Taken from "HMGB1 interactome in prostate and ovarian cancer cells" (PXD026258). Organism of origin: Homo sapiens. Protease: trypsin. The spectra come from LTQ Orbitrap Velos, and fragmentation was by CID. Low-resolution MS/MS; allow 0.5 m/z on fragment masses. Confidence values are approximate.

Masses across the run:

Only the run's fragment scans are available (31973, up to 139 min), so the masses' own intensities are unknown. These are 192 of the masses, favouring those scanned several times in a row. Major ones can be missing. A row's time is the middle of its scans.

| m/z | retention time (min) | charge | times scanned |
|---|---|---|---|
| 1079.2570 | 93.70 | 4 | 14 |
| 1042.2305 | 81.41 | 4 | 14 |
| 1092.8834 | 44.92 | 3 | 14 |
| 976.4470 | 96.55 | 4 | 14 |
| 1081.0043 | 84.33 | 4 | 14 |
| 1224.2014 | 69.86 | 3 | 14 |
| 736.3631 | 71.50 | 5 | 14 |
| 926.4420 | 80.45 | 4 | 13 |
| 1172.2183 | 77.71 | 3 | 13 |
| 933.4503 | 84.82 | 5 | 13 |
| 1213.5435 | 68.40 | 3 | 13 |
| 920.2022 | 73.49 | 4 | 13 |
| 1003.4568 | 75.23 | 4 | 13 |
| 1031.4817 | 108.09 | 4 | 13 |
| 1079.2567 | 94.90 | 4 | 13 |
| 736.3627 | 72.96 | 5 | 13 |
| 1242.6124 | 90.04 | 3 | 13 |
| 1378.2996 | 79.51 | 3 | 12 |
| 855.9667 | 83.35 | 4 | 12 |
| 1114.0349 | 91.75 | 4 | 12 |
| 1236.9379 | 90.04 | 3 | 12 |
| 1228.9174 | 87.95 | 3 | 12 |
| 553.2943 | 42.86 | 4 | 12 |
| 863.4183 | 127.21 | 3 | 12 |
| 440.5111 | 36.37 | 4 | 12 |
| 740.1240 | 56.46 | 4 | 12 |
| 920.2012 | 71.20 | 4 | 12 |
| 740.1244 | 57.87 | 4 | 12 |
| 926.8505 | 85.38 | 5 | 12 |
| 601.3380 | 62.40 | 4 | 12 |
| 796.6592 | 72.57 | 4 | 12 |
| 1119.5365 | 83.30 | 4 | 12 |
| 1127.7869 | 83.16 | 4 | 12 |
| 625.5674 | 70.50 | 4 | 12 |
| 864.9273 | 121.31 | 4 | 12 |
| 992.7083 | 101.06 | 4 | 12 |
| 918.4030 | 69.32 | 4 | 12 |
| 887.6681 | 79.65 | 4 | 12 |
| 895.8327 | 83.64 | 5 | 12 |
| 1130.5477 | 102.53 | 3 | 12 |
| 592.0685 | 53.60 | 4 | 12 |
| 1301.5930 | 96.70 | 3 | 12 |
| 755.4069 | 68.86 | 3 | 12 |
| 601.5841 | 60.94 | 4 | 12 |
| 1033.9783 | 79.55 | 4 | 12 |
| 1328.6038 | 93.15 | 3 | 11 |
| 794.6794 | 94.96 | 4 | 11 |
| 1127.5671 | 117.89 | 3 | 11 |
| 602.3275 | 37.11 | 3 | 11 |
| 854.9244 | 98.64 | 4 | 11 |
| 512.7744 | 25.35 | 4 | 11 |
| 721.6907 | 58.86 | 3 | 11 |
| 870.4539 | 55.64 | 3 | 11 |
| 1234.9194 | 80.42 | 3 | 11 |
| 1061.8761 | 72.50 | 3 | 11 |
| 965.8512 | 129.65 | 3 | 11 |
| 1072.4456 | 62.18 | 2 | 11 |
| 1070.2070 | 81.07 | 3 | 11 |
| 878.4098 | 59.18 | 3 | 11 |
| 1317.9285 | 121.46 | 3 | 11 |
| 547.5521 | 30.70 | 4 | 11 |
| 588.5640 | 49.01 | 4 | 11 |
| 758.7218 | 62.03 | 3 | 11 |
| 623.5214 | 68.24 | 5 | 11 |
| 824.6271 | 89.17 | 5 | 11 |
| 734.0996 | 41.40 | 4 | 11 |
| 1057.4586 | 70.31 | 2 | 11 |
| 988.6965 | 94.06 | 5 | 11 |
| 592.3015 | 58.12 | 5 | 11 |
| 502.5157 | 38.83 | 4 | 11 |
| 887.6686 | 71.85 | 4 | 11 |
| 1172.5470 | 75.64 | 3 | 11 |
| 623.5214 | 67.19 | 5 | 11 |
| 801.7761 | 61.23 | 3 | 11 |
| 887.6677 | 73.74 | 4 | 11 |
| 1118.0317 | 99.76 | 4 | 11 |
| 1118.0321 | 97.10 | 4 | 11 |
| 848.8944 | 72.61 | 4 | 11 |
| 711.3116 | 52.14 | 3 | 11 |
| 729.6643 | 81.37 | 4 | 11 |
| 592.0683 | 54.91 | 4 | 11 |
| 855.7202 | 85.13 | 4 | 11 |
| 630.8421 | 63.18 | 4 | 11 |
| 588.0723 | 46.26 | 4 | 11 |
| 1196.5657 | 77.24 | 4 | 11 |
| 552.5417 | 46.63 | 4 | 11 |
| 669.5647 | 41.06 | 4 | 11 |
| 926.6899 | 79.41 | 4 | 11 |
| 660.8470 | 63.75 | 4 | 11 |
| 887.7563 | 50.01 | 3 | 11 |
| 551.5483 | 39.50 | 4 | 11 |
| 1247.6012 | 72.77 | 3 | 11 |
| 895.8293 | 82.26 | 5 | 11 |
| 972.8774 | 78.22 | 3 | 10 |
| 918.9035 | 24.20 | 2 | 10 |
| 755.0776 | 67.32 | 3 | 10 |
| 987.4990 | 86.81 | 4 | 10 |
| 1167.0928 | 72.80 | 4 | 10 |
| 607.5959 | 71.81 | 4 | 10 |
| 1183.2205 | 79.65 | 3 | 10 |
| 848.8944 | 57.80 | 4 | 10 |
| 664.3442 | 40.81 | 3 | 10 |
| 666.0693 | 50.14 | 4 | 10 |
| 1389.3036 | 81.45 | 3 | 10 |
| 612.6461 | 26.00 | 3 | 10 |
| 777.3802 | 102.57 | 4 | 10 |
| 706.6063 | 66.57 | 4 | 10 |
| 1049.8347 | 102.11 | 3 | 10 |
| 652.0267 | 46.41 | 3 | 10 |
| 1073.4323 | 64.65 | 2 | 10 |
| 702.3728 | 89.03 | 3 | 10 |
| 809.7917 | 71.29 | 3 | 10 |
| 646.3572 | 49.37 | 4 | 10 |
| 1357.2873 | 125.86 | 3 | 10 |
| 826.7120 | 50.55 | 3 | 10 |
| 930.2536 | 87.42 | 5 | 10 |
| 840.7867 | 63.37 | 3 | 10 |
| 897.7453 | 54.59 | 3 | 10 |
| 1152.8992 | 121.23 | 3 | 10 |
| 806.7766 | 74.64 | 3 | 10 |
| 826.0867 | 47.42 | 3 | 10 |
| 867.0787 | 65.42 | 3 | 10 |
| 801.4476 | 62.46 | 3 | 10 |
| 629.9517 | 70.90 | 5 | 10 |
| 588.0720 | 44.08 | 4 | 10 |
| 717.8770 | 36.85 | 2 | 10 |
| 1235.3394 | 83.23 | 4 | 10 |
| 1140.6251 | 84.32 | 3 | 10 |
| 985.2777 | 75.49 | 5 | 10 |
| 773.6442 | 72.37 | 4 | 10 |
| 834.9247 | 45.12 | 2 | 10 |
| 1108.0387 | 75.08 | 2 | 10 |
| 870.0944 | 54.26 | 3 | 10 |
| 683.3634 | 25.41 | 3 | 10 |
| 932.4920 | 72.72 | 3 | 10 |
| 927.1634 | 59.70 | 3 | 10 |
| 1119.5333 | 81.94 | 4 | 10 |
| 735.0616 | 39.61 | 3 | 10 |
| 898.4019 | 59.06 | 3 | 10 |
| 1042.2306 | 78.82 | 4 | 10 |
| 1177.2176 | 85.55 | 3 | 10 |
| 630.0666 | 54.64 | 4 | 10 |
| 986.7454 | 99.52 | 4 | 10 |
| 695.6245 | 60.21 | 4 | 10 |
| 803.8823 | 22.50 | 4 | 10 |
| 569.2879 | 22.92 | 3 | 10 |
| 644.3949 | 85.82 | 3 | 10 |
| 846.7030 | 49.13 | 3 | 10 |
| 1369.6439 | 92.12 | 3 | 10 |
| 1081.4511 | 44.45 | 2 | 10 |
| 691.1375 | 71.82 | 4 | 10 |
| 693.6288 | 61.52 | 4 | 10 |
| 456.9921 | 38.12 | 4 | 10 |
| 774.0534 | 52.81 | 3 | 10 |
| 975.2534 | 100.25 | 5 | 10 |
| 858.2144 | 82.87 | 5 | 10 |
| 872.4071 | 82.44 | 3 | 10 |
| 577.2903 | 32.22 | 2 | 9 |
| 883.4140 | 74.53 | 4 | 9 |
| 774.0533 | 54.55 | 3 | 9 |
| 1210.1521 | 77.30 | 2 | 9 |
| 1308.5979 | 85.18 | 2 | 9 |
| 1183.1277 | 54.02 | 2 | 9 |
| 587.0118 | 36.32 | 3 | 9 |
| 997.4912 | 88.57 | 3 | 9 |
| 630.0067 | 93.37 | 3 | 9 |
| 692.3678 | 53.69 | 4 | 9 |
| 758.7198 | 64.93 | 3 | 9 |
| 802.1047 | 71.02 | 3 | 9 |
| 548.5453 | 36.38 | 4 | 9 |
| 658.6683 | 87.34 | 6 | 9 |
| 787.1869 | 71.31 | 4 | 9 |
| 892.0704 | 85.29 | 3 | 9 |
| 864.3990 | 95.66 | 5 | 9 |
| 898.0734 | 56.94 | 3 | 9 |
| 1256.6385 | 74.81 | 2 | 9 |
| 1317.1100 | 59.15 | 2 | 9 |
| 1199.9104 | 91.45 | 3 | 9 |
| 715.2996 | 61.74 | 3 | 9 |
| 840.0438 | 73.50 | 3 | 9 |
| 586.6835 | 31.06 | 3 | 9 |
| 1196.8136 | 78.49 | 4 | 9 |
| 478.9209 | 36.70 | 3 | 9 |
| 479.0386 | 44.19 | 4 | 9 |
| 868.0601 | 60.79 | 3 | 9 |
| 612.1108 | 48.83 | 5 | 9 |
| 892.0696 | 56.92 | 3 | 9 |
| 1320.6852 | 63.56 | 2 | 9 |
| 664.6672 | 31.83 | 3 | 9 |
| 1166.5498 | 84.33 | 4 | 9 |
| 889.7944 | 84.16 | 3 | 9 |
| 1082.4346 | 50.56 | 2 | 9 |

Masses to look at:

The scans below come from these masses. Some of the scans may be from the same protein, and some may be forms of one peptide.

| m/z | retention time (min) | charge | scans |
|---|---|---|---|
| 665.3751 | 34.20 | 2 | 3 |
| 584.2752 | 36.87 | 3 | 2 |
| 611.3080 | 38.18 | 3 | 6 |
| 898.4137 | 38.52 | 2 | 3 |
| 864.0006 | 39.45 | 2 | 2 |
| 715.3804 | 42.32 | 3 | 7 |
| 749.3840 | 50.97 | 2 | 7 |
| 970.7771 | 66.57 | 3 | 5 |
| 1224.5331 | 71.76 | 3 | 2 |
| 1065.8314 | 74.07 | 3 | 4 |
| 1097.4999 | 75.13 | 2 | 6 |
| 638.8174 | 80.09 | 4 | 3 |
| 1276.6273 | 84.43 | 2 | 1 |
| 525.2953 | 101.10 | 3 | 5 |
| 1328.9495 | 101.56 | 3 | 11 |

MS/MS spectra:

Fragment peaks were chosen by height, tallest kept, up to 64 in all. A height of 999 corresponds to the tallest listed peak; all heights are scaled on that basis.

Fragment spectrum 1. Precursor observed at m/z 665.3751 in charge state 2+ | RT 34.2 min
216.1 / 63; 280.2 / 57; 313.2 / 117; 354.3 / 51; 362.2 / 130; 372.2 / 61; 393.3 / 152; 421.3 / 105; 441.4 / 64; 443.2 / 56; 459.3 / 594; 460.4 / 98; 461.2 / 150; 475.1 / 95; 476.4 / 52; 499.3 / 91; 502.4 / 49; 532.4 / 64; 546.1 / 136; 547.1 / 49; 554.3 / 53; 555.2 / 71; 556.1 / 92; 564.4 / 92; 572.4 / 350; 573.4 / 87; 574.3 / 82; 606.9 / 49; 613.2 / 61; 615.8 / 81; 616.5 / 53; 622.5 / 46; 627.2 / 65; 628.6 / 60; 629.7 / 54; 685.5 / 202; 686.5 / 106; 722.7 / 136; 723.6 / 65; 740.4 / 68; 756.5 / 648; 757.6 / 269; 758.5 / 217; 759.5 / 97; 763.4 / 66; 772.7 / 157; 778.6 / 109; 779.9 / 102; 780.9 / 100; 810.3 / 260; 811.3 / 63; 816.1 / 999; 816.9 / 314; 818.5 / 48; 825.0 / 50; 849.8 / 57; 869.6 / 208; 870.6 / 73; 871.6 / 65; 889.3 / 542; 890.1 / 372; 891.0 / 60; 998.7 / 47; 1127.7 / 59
Peak annotations: 362.2 (y3), 459.3 (y4), 572.4 (y5), 685.5 (y6), 756.5 (y7), 869.6 (y8), 998.7 (y9), 1127.7 (y10), 564.4 (y10++), 615.8 (y11++), 461.2 (b4), 574.3 (b5), 554.3 (y5-H2O), 443.2 (b4-H2O), 627.2 (b6-H2O), 740.4 (b7-H2O), 460.4 (y4 isotope), 573.4 (y5 isotope), 686.5 (y6 isotope), 757.6 (y7 isotope), 870.6 (y8 isotope)
Sequences that fit:
#1 VCEEIAIIPSKK - highly likely, 90%
Source protein: Small ribosomal subunit protein eS17 (RPS17, P08708)

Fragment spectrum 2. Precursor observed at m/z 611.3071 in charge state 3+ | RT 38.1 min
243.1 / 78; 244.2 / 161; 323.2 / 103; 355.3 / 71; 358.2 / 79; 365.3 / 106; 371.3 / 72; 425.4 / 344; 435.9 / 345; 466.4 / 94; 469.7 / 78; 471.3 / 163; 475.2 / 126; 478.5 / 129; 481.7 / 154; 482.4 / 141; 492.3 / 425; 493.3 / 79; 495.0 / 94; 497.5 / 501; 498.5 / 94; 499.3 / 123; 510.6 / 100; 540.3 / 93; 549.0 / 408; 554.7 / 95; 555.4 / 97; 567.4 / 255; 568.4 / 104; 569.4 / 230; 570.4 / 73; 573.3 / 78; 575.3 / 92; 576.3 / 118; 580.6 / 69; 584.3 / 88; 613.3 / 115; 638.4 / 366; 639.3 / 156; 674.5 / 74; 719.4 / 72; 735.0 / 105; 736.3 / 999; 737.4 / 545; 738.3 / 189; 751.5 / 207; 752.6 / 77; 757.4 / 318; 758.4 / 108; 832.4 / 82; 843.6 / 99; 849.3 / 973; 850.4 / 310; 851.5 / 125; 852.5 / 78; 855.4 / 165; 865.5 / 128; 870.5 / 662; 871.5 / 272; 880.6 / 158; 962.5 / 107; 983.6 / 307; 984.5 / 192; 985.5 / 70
Peak annotations: 736.3 (y6), 849.3 (y7), 425.4 (y7++), 962.5 (y8), 481.7 (y8++), 371.3 (b3), 757.4 (b6), 870.5 (b7), 435.9 (b7++), 983.6 (b8), 549.0 (b9++), 613.3 (b10++), 735.0 (b12++), 475.2 (y4-NH3), 492.3 (y4 or b8++), 843.6 (b14++ or y14-H2O++), 737.4 (y6 isotope), 758.4 (b6 isotope), 850.4 (y7 isotope), 871.5 (b7 isotope), 984.5 (b8 isotope)
Sequences that fit:
#1 KLEEEQIILEDQNCK - highly likely, 90%
Source protein: Myosin-9 (MYH9, P35579)

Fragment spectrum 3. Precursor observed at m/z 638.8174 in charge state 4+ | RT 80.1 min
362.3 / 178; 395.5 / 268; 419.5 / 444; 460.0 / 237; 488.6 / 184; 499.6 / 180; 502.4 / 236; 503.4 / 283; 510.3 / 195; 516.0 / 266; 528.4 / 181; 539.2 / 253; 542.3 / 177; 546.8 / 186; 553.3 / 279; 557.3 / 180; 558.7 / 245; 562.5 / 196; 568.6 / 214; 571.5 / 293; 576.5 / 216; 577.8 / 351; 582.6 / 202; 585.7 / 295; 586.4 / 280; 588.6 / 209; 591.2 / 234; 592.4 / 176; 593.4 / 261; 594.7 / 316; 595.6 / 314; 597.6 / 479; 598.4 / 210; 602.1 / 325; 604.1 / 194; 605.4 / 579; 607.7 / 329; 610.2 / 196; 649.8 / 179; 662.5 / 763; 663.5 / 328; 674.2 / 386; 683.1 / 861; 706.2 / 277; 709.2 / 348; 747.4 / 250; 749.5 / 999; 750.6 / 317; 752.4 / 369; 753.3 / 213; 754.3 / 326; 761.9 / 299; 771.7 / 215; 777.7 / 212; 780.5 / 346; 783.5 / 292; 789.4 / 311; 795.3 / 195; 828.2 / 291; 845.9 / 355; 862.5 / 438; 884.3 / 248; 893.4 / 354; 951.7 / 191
Peak annotations: 362.3 (y3), 419.5 (y4), 605.4 (y5), 662.5 (y6), 749.5 (y7), 862.5 (y8), 604.1 (y11++), 683.1 (y13++), 761.9 (y15++), 571.5 (b6), 594.7 (b13++), 674.2 (b15++), 789.4 (b17++), 845.9 (b18++), 780.5 (b17-H2O++), 663.5 (y6 isotope), 750.6 (y7 isotope)
Sequences that fit:
#1 VASISLPTSCASAGTQCLISGWGNTK - highly likely, 90%
Source protein: Serine protease 1 (PRSS1, P00760, Bos taurus), a common contaminant

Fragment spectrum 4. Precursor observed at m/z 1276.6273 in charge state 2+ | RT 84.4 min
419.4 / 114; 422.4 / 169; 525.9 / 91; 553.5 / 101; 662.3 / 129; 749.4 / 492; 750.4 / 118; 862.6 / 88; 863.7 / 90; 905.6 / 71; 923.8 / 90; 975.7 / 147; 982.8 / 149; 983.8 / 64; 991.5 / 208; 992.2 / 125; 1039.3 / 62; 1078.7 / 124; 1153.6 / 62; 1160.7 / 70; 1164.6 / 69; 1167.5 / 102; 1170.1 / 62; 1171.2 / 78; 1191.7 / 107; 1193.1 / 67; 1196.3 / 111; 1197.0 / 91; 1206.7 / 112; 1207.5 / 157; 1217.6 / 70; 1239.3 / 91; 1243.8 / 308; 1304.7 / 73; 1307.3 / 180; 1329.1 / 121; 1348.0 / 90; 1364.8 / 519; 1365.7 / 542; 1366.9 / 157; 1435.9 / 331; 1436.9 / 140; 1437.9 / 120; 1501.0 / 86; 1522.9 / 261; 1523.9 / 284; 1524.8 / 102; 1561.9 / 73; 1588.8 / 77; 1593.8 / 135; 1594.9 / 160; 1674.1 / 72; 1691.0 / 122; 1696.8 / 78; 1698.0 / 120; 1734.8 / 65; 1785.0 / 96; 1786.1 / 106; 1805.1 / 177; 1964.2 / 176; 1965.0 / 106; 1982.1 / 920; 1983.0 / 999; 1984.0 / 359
Same neutral mass as scan 3, at another charge, but 4 min later. Recurring here: that scan's y4, y6, y7 and y8.
Peak annotations: 419.4 (y4), 662.3 (y6), 749.4 (y7), 862.6 (y8), 975.7 (y9), 1078.7 (y10), 1206.7 (y11), 1364.8 (y13), 1435.9 (y14), 1522.9 (y15), 1593.8 (y16), 1696.8 (y17), 1982.1 (y20), 991.5 (y20++), 1191.7 (y24++), 1691.0 (b18), 982.8 (y20-H2O++), 1039.3 (y21-H2O++), 553.5 (b6-H2O), 1674.1 (b18-NH3), 1160.7 (a13), 1217.6 (a14), 750.4 (y7 isotope), 1365.7 (y13 isotope), 1436.9 (y14 isotope), 1523.9 (y15 isotope), 1594.9 (y16 isotope), 1983.0 (y20 isotope)
Sequences that fit:
#1 VASISLPTSCASAGTQCLISGWGNTK - highly likely, 90%
Source protein: Serine protease 1 (PRSS1, P00760, Bos taurus), a common contaminant

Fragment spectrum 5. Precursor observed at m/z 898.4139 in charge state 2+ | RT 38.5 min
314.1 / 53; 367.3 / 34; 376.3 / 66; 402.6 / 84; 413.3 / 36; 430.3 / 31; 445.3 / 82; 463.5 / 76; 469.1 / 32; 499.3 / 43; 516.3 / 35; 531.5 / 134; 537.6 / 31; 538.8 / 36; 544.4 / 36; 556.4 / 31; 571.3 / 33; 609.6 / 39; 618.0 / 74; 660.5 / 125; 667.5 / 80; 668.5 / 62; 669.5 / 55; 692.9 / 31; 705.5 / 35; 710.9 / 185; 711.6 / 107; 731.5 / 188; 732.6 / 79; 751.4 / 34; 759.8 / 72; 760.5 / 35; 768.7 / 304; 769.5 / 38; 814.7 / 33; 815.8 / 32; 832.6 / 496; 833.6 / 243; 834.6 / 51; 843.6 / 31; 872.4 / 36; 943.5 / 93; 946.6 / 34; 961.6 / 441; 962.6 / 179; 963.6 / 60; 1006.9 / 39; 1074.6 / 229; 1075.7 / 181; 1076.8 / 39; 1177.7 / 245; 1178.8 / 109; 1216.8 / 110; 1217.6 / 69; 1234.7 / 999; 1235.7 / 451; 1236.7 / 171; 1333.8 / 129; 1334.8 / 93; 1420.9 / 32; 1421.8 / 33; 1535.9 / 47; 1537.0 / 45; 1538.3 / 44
Peak annotations: 402.6 (y3), 531.5 (y4), 660.5 (y5), 731.5 (y6), 832.6 (y7), 961.6 (y8), 1074.6 (y9), 1177.7 (y10), 1234.7 (y11), 618.0 (y11++), 1333.8 (y12), 667.5 (y12++), 1420.9 (y13), 710.9 (y13++), 1535.9 (y14), 768.7 (y14++), 376.3 (b3), 943.5 (y8-H2O), 1216.8 (y11-H2O), 445.3 (b4-H2O), 544.4 (b5-H2O), 946.6 (b9-H2O), 732.6 (y6 isotope), 833.6 (y7 isotope), 962.6 (y8 isotope), 1075.7 (y9 isotope), 1178.8 (y10 isotope), 1235.7 (y11 isotope), 1334.8 (y12 isotope), 1421.8 (y13 isotope), 1537.0 (y14 isotope)
Sequences that fit:
#1 MEDSVGCLETAEEVKR - highly likely, 90%
Source protein: Myosin-9 (MYH9, P35579)

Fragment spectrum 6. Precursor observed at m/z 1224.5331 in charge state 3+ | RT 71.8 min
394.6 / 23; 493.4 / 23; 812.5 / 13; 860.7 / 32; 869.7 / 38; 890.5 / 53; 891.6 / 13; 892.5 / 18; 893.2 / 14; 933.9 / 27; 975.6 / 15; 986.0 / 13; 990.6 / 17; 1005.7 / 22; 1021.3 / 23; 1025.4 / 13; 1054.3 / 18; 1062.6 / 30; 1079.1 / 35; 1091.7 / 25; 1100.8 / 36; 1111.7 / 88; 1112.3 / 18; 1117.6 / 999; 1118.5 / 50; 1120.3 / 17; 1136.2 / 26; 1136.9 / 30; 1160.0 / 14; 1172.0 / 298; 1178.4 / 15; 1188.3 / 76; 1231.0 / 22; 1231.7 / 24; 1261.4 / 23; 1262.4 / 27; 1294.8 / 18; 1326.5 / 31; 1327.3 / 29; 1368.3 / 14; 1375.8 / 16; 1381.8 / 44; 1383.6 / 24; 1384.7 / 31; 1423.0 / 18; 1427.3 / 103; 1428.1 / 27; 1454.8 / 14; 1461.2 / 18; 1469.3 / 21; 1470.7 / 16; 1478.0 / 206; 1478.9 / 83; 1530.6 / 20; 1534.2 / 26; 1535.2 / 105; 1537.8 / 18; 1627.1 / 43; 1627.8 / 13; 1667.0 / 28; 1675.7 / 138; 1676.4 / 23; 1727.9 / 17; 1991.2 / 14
Peak annotations: 493.4 (y5), 890.5 (y10), 1005.7 (y11), 1062.6 (y12), 869.7 (y19++), 933.9 (y20++), 1100.8 (y23++), 1136.2 (y24++), 1261.4 (y26++), 1326.5 (y27++), 1427.3 (y29++), 1478.0 (y30++), 1534.2 (y31++), 1627.1 (y33++), 1117.6 (y34+++), 1172.0 (y35+++), 1111.7 (y34-H2O+++), 1675.7 (y34++ or b16-NH3), 891.6 (y10 isotope)
Sequences that fit:
#1 SAYPGQ[+0.9840]ITSNMFCAGYLEGGKDSCQGDSGGPVVCSGK - about even, 50%
#2 SAYPGQITSN[+0.9840]MFCAGYLEGGKDSCQGDSGGPVVCSGK - less likely, 15%
#3 SAYPGQITSNMFCAGYLEGGKDSCQ[+0.9840]GDSGGPVVCSGK - less likely, 15%
Same sequence; the site is what is uncertain.
Source protein: Serine protease 1 (PRSS1, P00760, Bos taurus), a common contaminant, if the peptide is right

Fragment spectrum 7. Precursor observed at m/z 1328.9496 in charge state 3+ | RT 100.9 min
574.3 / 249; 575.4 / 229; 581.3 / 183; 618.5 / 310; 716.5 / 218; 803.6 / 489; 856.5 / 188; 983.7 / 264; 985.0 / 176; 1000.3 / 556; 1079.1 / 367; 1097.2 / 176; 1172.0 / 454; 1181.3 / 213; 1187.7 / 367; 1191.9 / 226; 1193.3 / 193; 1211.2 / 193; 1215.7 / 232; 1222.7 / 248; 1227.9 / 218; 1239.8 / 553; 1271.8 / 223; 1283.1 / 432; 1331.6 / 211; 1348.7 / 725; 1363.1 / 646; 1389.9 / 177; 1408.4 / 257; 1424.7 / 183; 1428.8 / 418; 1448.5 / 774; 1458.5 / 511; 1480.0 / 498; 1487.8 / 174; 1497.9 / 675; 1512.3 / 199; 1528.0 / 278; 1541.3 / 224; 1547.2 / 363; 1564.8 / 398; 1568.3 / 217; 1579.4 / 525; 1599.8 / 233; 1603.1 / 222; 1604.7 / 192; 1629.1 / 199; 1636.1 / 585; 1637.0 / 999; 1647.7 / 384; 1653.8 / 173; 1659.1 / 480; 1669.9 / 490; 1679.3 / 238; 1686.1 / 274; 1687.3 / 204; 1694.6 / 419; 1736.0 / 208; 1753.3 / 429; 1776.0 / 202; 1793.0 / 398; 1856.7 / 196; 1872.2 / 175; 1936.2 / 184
Peak annotations: nothing assigned
Sequences that fit: unknown

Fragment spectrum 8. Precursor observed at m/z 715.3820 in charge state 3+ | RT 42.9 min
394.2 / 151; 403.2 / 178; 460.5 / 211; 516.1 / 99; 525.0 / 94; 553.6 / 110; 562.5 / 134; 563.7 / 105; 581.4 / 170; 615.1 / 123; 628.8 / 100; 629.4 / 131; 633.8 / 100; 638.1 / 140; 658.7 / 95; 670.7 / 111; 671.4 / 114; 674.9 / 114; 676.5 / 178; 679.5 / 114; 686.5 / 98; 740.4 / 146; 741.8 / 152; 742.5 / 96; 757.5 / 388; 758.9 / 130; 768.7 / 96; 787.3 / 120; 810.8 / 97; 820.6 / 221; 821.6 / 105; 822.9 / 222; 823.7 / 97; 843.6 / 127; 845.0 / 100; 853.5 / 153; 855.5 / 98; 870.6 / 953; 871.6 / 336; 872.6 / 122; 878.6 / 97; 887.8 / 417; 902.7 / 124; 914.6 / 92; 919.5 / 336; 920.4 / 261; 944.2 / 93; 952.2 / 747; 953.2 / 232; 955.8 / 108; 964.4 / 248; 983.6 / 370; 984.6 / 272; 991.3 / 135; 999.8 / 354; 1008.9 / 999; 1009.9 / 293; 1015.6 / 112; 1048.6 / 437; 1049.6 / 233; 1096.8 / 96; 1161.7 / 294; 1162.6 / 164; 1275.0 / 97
Relative to scan 2, this peptide measures about 312.22 Da heavier. Recurring here: that scan's b6, b7 and b8. Moved by the same mass, divided by the ion's charge: that scan's y6 to 1048.6 (y9 here), y7 to 1161.7 (y10 here), y7++ to 581.4 (y10++ here), y8++ to 638.1 (y11++ here).
Peak annotations: 562.5 (y5), 676.5 (y6), 919.5 (y8), 460.5 (y8++), 1048.6 (y9), 525.0 (y9++), 1161.7 (y10), 581.4 (y10++), 638.1 (y11++), 887.8 (y15++), 952.2 (y16++), 1008.9 (y17++), 629.4 (b5), 757.5 (b6), 870.6 (b7), 983.6 (b8), 1096.8 (b9), 843.6 (b14++), 964.4 (b16++), 999.8 (b17++), 740.4 (b6-NH3), 853.5 (b7-NH3), 871.6 (b7 isotope), 984.6 (b8 isotope), 1049.6 (y9 isotope), 1162.6 (y10 isotope)
Sequences that fit:
#1 KLEEEQIILEDQNCKLAK - highly likely, 90%
Source protein: Myosin-9 (MYH9, P35579)

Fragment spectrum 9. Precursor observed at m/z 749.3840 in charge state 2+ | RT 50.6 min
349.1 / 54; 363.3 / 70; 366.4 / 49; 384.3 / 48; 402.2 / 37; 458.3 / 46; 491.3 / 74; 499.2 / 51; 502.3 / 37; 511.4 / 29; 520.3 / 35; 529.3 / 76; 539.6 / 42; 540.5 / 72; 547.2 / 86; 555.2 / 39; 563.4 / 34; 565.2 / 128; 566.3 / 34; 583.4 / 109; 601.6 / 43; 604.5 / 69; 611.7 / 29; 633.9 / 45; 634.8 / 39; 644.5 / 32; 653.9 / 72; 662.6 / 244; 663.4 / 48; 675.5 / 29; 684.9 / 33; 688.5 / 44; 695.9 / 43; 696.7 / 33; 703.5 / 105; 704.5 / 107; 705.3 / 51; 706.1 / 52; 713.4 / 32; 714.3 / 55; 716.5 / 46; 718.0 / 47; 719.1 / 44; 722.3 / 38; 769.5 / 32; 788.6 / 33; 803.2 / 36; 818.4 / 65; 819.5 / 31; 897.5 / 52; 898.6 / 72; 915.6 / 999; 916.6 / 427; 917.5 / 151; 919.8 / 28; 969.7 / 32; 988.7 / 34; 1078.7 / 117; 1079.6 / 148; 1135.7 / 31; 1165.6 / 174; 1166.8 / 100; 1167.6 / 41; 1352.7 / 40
Peak annotations: 363.3 (y3), 491.3 (y4), 604.5 (y5), 703.5 (y6), 915.6 (y8), 458.3 (y8++), 1078.7 (y9), 1165.6 (y10), 633.9 (y11++), 662.6 (y12++), 1135.7 (b11), 897.5 (y8-H2O), 898.6 (y8-NH3), 402.2 (b5-H2O), 565.2 (b6-H2O), 555.2 (a6), 583.4 (b6 or y10++), 916.6 (y8 isotope), 1166.8 (y10 isotope)
Sequences that fit:
#1 SSGTSYPDVLKCLK - highly likely, 90%
Source protein: Serine protease 1 (PRSS1, P00760, Bos taurus), a common contaminant

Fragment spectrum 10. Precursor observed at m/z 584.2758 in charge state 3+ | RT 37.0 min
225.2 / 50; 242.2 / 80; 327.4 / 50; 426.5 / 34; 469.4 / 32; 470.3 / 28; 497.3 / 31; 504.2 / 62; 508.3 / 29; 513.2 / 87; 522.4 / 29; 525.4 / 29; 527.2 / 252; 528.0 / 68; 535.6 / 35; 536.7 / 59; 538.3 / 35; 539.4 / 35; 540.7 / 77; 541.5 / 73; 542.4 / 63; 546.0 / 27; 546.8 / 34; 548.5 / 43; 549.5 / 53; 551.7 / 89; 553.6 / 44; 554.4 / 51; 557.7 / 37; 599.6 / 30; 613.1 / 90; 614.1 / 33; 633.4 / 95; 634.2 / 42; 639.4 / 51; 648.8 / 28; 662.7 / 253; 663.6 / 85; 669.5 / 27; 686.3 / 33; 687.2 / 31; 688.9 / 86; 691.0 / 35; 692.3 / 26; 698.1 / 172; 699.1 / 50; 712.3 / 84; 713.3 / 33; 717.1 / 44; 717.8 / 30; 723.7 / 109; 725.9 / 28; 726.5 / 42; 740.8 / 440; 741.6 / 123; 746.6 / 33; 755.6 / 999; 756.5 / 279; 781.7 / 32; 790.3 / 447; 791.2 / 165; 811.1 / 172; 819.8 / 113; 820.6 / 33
Peak annotations: nothing assigned
Sequences that fit: not identified

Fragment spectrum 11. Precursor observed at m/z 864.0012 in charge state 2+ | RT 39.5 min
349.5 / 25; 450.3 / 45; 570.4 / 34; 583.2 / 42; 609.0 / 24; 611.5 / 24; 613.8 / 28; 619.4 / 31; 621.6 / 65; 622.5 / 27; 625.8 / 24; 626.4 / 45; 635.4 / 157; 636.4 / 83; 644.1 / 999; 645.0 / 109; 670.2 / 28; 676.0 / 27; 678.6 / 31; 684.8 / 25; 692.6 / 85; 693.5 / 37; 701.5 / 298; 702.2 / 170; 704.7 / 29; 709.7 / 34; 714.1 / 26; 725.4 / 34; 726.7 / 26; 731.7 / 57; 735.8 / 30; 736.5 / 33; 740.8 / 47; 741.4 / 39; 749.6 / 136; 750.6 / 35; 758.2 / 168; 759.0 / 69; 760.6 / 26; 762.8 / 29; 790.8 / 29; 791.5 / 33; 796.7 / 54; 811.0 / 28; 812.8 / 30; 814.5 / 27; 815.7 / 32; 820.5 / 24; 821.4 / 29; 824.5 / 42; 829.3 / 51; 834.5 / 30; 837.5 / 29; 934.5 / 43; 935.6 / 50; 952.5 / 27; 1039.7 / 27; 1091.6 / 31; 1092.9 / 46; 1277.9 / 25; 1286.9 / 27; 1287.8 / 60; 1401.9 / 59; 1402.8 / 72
Peak annotations: nothing assigned
Sequences that fit: unknown

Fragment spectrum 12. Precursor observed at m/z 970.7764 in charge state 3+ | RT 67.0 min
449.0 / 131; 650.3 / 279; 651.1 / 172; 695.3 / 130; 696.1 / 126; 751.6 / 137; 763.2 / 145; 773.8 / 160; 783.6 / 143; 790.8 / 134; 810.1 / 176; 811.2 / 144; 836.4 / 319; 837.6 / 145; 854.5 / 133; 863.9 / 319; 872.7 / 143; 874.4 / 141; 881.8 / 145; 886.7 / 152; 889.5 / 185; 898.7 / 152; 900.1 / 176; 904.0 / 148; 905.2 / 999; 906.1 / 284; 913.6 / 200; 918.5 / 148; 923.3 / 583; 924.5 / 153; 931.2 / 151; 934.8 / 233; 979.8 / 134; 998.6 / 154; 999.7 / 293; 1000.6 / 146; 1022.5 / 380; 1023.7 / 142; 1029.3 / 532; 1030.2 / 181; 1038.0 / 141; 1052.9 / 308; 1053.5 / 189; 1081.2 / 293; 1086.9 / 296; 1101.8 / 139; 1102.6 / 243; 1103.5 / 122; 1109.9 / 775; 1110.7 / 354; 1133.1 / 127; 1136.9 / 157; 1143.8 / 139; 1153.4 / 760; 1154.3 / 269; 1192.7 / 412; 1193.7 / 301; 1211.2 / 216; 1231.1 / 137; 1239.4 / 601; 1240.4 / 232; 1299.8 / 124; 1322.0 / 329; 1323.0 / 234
Peak annotations: 650.3 (y7), 836.4 (y8), 923.3 (y9), 1022.5 (y10), 1192.7 (y12), 810.1 (y16++), 905.2 (y18++), 1052.9 (y21++), 1081.2 (y22++), 1109.9 (y23++), 1153.4 (y24++), 1239.4 (y26++), 1102.6 (b12), 1038.0 (b22++), 837.6 (y8 isotope), 924.5 (y9 isotope), 1023.7 (y10 isotope), 1103.5 (b12 isotope), 1193.7 (y12 isotope)
Sequences that fit:
#1 DSCQGDSGGPVVCSGKLQGIVSWGSGCAQK - highly likely, 90%
Source protein: Serine protease 1 (PRSS1, P00760, Bos taurus), a common contaminant

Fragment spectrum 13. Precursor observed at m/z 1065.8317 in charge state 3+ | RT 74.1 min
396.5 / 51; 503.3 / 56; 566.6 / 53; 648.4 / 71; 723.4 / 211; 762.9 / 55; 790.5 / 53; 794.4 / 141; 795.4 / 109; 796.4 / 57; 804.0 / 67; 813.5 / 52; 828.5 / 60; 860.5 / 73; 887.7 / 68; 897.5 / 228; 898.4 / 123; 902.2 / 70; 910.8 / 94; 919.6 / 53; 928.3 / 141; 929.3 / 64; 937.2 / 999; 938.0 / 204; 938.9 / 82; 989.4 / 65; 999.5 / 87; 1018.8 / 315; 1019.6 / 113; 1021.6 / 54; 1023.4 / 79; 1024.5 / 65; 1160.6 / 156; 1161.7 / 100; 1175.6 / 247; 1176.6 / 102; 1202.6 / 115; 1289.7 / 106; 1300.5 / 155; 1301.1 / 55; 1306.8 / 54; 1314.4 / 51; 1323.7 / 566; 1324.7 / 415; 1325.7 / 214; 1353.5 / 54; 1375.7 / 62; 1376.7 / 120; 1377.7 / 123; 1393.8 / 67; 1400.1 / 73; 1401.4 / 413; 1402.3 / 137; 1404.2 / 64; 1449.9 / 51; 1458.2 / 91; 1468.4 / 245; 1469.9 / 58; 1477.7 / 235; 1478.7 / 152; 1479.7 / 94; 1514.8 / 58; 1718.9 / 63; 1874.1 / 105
Peak annotations: 503.3 (y5), 723.4 (y7), 897.5 (y9), 1175.6 (y11), 1289.7 (y12), 1376.7 (y13), 937.2 (y18++), 1018.8 (y19++), 1300.5 (y25++), 1401.4 (y27++), 1458.2 (y28++), 1160.6 (b12), 1323.7 (b13), 910.8 (b18++), 1468.4 (b28++), 648.4 (y6-H2O), 794.4 (y8 or b16-H2O++), 1477.7 (y14 or b15), 898.4 (y9 isotope), 1176.6 (y11 isotope), 1324.7 (b13 isotope), 1377.7 (y13 isotope)
Sequences that fit:
#1 APILSDSSCKSAYPGQITSNMFCAGYLEGGK - highly likely, 90%
Source protein: Serine protease 1 (PRSS1, P00760, Bos taurus), a common contaminant

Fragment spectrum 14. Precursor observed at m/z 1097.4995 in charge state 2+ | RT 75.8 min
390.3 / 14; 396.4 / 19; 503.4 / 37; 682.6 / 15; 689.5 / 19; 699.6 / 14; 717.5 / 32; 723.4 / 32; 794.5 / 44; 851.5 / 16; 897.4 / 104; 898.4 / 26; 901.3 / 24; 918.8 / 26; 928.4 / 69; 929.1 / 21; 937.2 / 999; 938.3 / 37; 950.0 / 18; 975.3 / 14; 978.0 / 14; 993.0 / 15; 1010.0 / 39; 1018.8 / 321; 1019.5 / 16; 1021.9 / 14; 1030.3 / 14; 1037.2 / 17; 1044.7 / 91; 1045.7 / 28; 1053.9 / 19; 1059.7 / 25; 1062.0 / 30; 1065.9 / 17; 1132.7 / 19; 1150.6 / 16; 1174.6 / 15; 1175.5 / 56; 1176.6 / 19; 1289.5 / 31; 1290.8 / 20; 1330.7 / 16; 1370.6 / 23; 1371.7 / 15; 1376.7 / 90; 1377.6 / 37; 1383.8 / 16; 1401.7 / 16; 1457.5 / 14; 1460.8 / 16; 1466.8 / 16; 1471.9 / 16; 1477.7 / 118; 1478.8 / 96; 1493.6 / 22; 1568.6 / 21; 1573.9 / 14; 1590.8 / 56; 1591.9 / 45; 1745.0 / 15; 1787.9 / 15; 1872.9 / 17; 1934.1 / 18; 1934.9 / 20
Relative to scan 13, this peptide measures about 1001.49 Da lighter. Shared peaks include scan 13's y5, y7, y9, y11, y12, y13, y18++ and y19++.
Peak annotations: 503.4 (y5), 723.4 (y7), 794.5 (y8), 897.4 (y9), 1044.7 (y10), 1175.5 (y11), 1289.5 (y12), 1376.7 (y13), 1477.7 (y14), 1590.8 (y15), 937.2 (y18++), 1018.8 (y19++), 717.5 (b7), 1019.5 (b10), 1150.6 (b11), 898.4 (y9 isotope), 1045.7 (y10 isotope), 1176.6 (y11 isotope), 1377.6 (y13 isotope), 1478.8 (y14 isotope), 1591.9 (y15 isotope)
Sequences that fit:
#1 SAYPGQITSNMFCAGYLEGGK - highly likely, 90%
Source protein: Serine protease 1 (PRSS1, P00760, Bos taurus), a common contaminant

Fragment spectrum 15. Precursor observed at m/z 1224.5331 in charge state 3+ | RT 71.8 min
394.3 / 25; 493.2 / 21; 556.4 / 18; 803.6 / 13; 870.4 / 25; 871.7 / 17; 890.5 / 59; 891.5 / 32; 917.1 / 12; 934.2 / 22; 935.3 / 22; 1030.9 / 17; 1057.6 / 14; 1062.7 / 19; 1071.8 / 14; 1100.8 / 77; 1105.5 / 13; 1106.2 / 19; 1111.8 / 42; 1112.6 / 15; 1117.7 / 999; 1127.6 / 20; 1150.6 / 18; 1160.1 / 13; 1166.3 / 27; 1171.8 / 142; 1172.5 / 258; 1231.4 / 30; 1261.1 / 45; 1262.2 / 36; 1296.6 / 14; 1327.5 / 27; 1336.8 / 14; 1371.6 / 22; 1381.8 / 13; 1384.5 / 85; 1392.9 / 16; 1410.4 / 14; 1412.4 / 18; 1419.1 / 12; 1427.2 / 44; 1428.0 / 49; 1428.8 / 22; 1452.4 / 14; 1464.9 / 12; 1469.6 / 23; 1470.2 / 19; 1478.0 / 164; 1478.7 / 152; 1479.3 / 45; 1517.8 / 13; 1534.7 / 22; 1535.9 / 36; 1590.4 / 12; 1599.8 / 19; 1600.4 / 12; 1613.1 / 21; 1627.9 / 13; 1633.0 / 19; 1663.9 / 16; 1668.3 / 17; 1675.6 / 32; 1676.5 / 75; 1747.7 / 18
Peak annotations: 394.3 (y4), 493.2 (y5), 890.5 (y10), 870.4 (y19++), 934.2 (y20++), 1100.8 (y23++), 1327.5 (y27++), 1384.5 (y28++), 1428.0 (y29++), 1478.0 (y30++), 1534.7 (y31++), 1675.6 (y34++), 1117.7 (y34+++), 1171.8 (y35+++), 891.5 (y10 isotope)
Sequences that fit:
#1 SAYPGQITSNMFCAGYLEGGKDSCQ[+0.9840]GDSGGPVVCSGK - about even, 40%
#2 SAYPGQITSN[+0.9840]MFCAGYLEGGKDSCQGDSGGPVVCSGK - less likely, 25%
#3 SAYPGQITSNMFCAGYLEGGKDSCQGDSGGPVVCSGK selected as M+1 - less likely, 10%
Source protein: Serine protease 1 (PRSS1, P00760, Bos taurus), a common contaminant, if the peptide is right

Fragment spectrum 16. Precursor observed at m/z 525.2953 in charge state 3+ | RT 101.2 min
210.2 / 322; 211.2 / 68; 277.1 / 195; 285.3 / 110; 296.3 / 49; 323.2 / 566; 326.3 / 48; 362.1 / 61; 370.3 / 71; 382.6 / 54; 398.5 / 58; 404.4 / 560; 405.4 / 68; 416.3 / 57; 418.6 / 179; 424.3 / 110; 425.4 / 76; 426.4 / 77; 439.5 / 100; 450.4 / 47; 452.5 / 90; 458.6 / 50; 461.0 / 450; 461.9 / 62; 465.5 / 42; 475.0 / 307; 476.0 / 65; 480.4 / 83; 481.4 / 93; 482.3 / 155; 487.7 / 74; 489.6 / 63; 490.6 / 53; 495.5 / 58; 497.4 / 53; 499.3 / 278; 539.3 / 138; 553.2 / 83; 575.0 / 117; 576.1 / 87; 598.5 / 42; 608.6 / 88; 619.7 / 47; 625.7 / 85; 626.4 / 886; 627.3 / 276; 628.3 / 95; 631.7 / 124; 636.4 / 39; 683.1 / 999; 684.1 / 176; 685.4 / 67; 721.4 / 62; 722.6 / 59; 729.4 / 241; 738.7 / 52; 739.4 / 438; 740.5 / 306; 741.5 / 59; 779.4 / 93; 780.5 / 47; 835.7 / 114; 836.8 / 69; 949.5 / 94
Peak annotations: 626.4 (y5), 739.4 (y6), 370.3 (y6++), 424.3 (y11+++), 475.0 (b8++), 450.4 (y3-H2O), 627.3 (y5 isotope)
Sequences that fit:
#1 RFAYPSLLASHRR - more likely than not, 80%
Source protein: Zinc finger protein 689 (ZNF689, Q96CS4), if the peptide is right

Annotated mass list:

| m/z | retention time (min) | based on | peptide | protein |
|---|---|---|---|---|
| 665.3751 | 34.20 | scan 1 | VCEEIAIIPSKK | RPS17 |
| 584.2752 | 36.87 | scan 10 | unknown | - |
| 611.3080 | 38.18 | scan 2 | KLEEEQIILEDQNCK | MYH9 |
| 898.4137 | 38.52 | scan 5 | MEDSVGCLETAEEVKR | MYH9 |
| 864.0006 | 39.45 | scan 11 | unknown | - |
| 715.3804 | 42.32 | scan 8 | KLEEEQIILEDQNCKLAK | MYH9 |
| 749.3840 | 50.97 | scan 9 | SSGTSYPDVLKCLK | PRSS1 of Bos taurus, a contaminant |
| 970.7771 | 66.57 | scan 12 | DSCQGDSGGPVVCSGKLQGIVSWGSGCAQK | PRSS1 of Bos taurus, a contaminant |
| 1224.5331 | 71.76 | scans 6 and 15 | SAYPGQ[+0.9840]ITSNMFCAGYLEGGKDSCQGDSGGPVVCSGK (only a guess) | PRSS1 of Bos taurus, a contaminant, if the peptide is right |
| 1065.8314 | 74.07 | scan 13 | APILSDSSCKSAYPGQITSNMFCAGYLEGGK | PRSS1 of Bos taurus, a contaminant |
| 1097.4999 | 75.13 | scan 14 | SAYPGQITSNMFCAGYLEGGK | PRSS1 of Bos taurus, a contaminant |
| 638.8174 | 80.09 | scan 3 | VASISLPTSCASAGTQCLISGWGNTK | PRSS1 of Bos taurus, a contaminant |
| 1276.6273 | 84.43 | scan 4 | VASISLPTSCASAGTQCLISGWGNTK | PRSS1 of Bos taurus, a contaminant |
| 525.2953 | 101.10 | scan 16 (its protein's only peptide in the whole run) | RFAYPSLLASHRR (uncertain) | ZNF689, if the peptide is right (rests on one peptide) |
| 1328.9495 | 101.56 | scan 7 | unknown | - |

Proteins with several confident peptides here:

- Scans 2, 5 and 8: 3 peptides of Myosin-9 (MYH9, P35579). These scans cover residues 975-992 and 1373-1388 of its 1960 residues.
- Scans 3, 4, 9, 12, 13 and 14: 5 peptides of Serine protease 1 (PRSS1, P00760, Bos taurus), a common contaminant. These scans cover residues 123-223 of its 246 residues. Scans 6 and 15 may belong here too.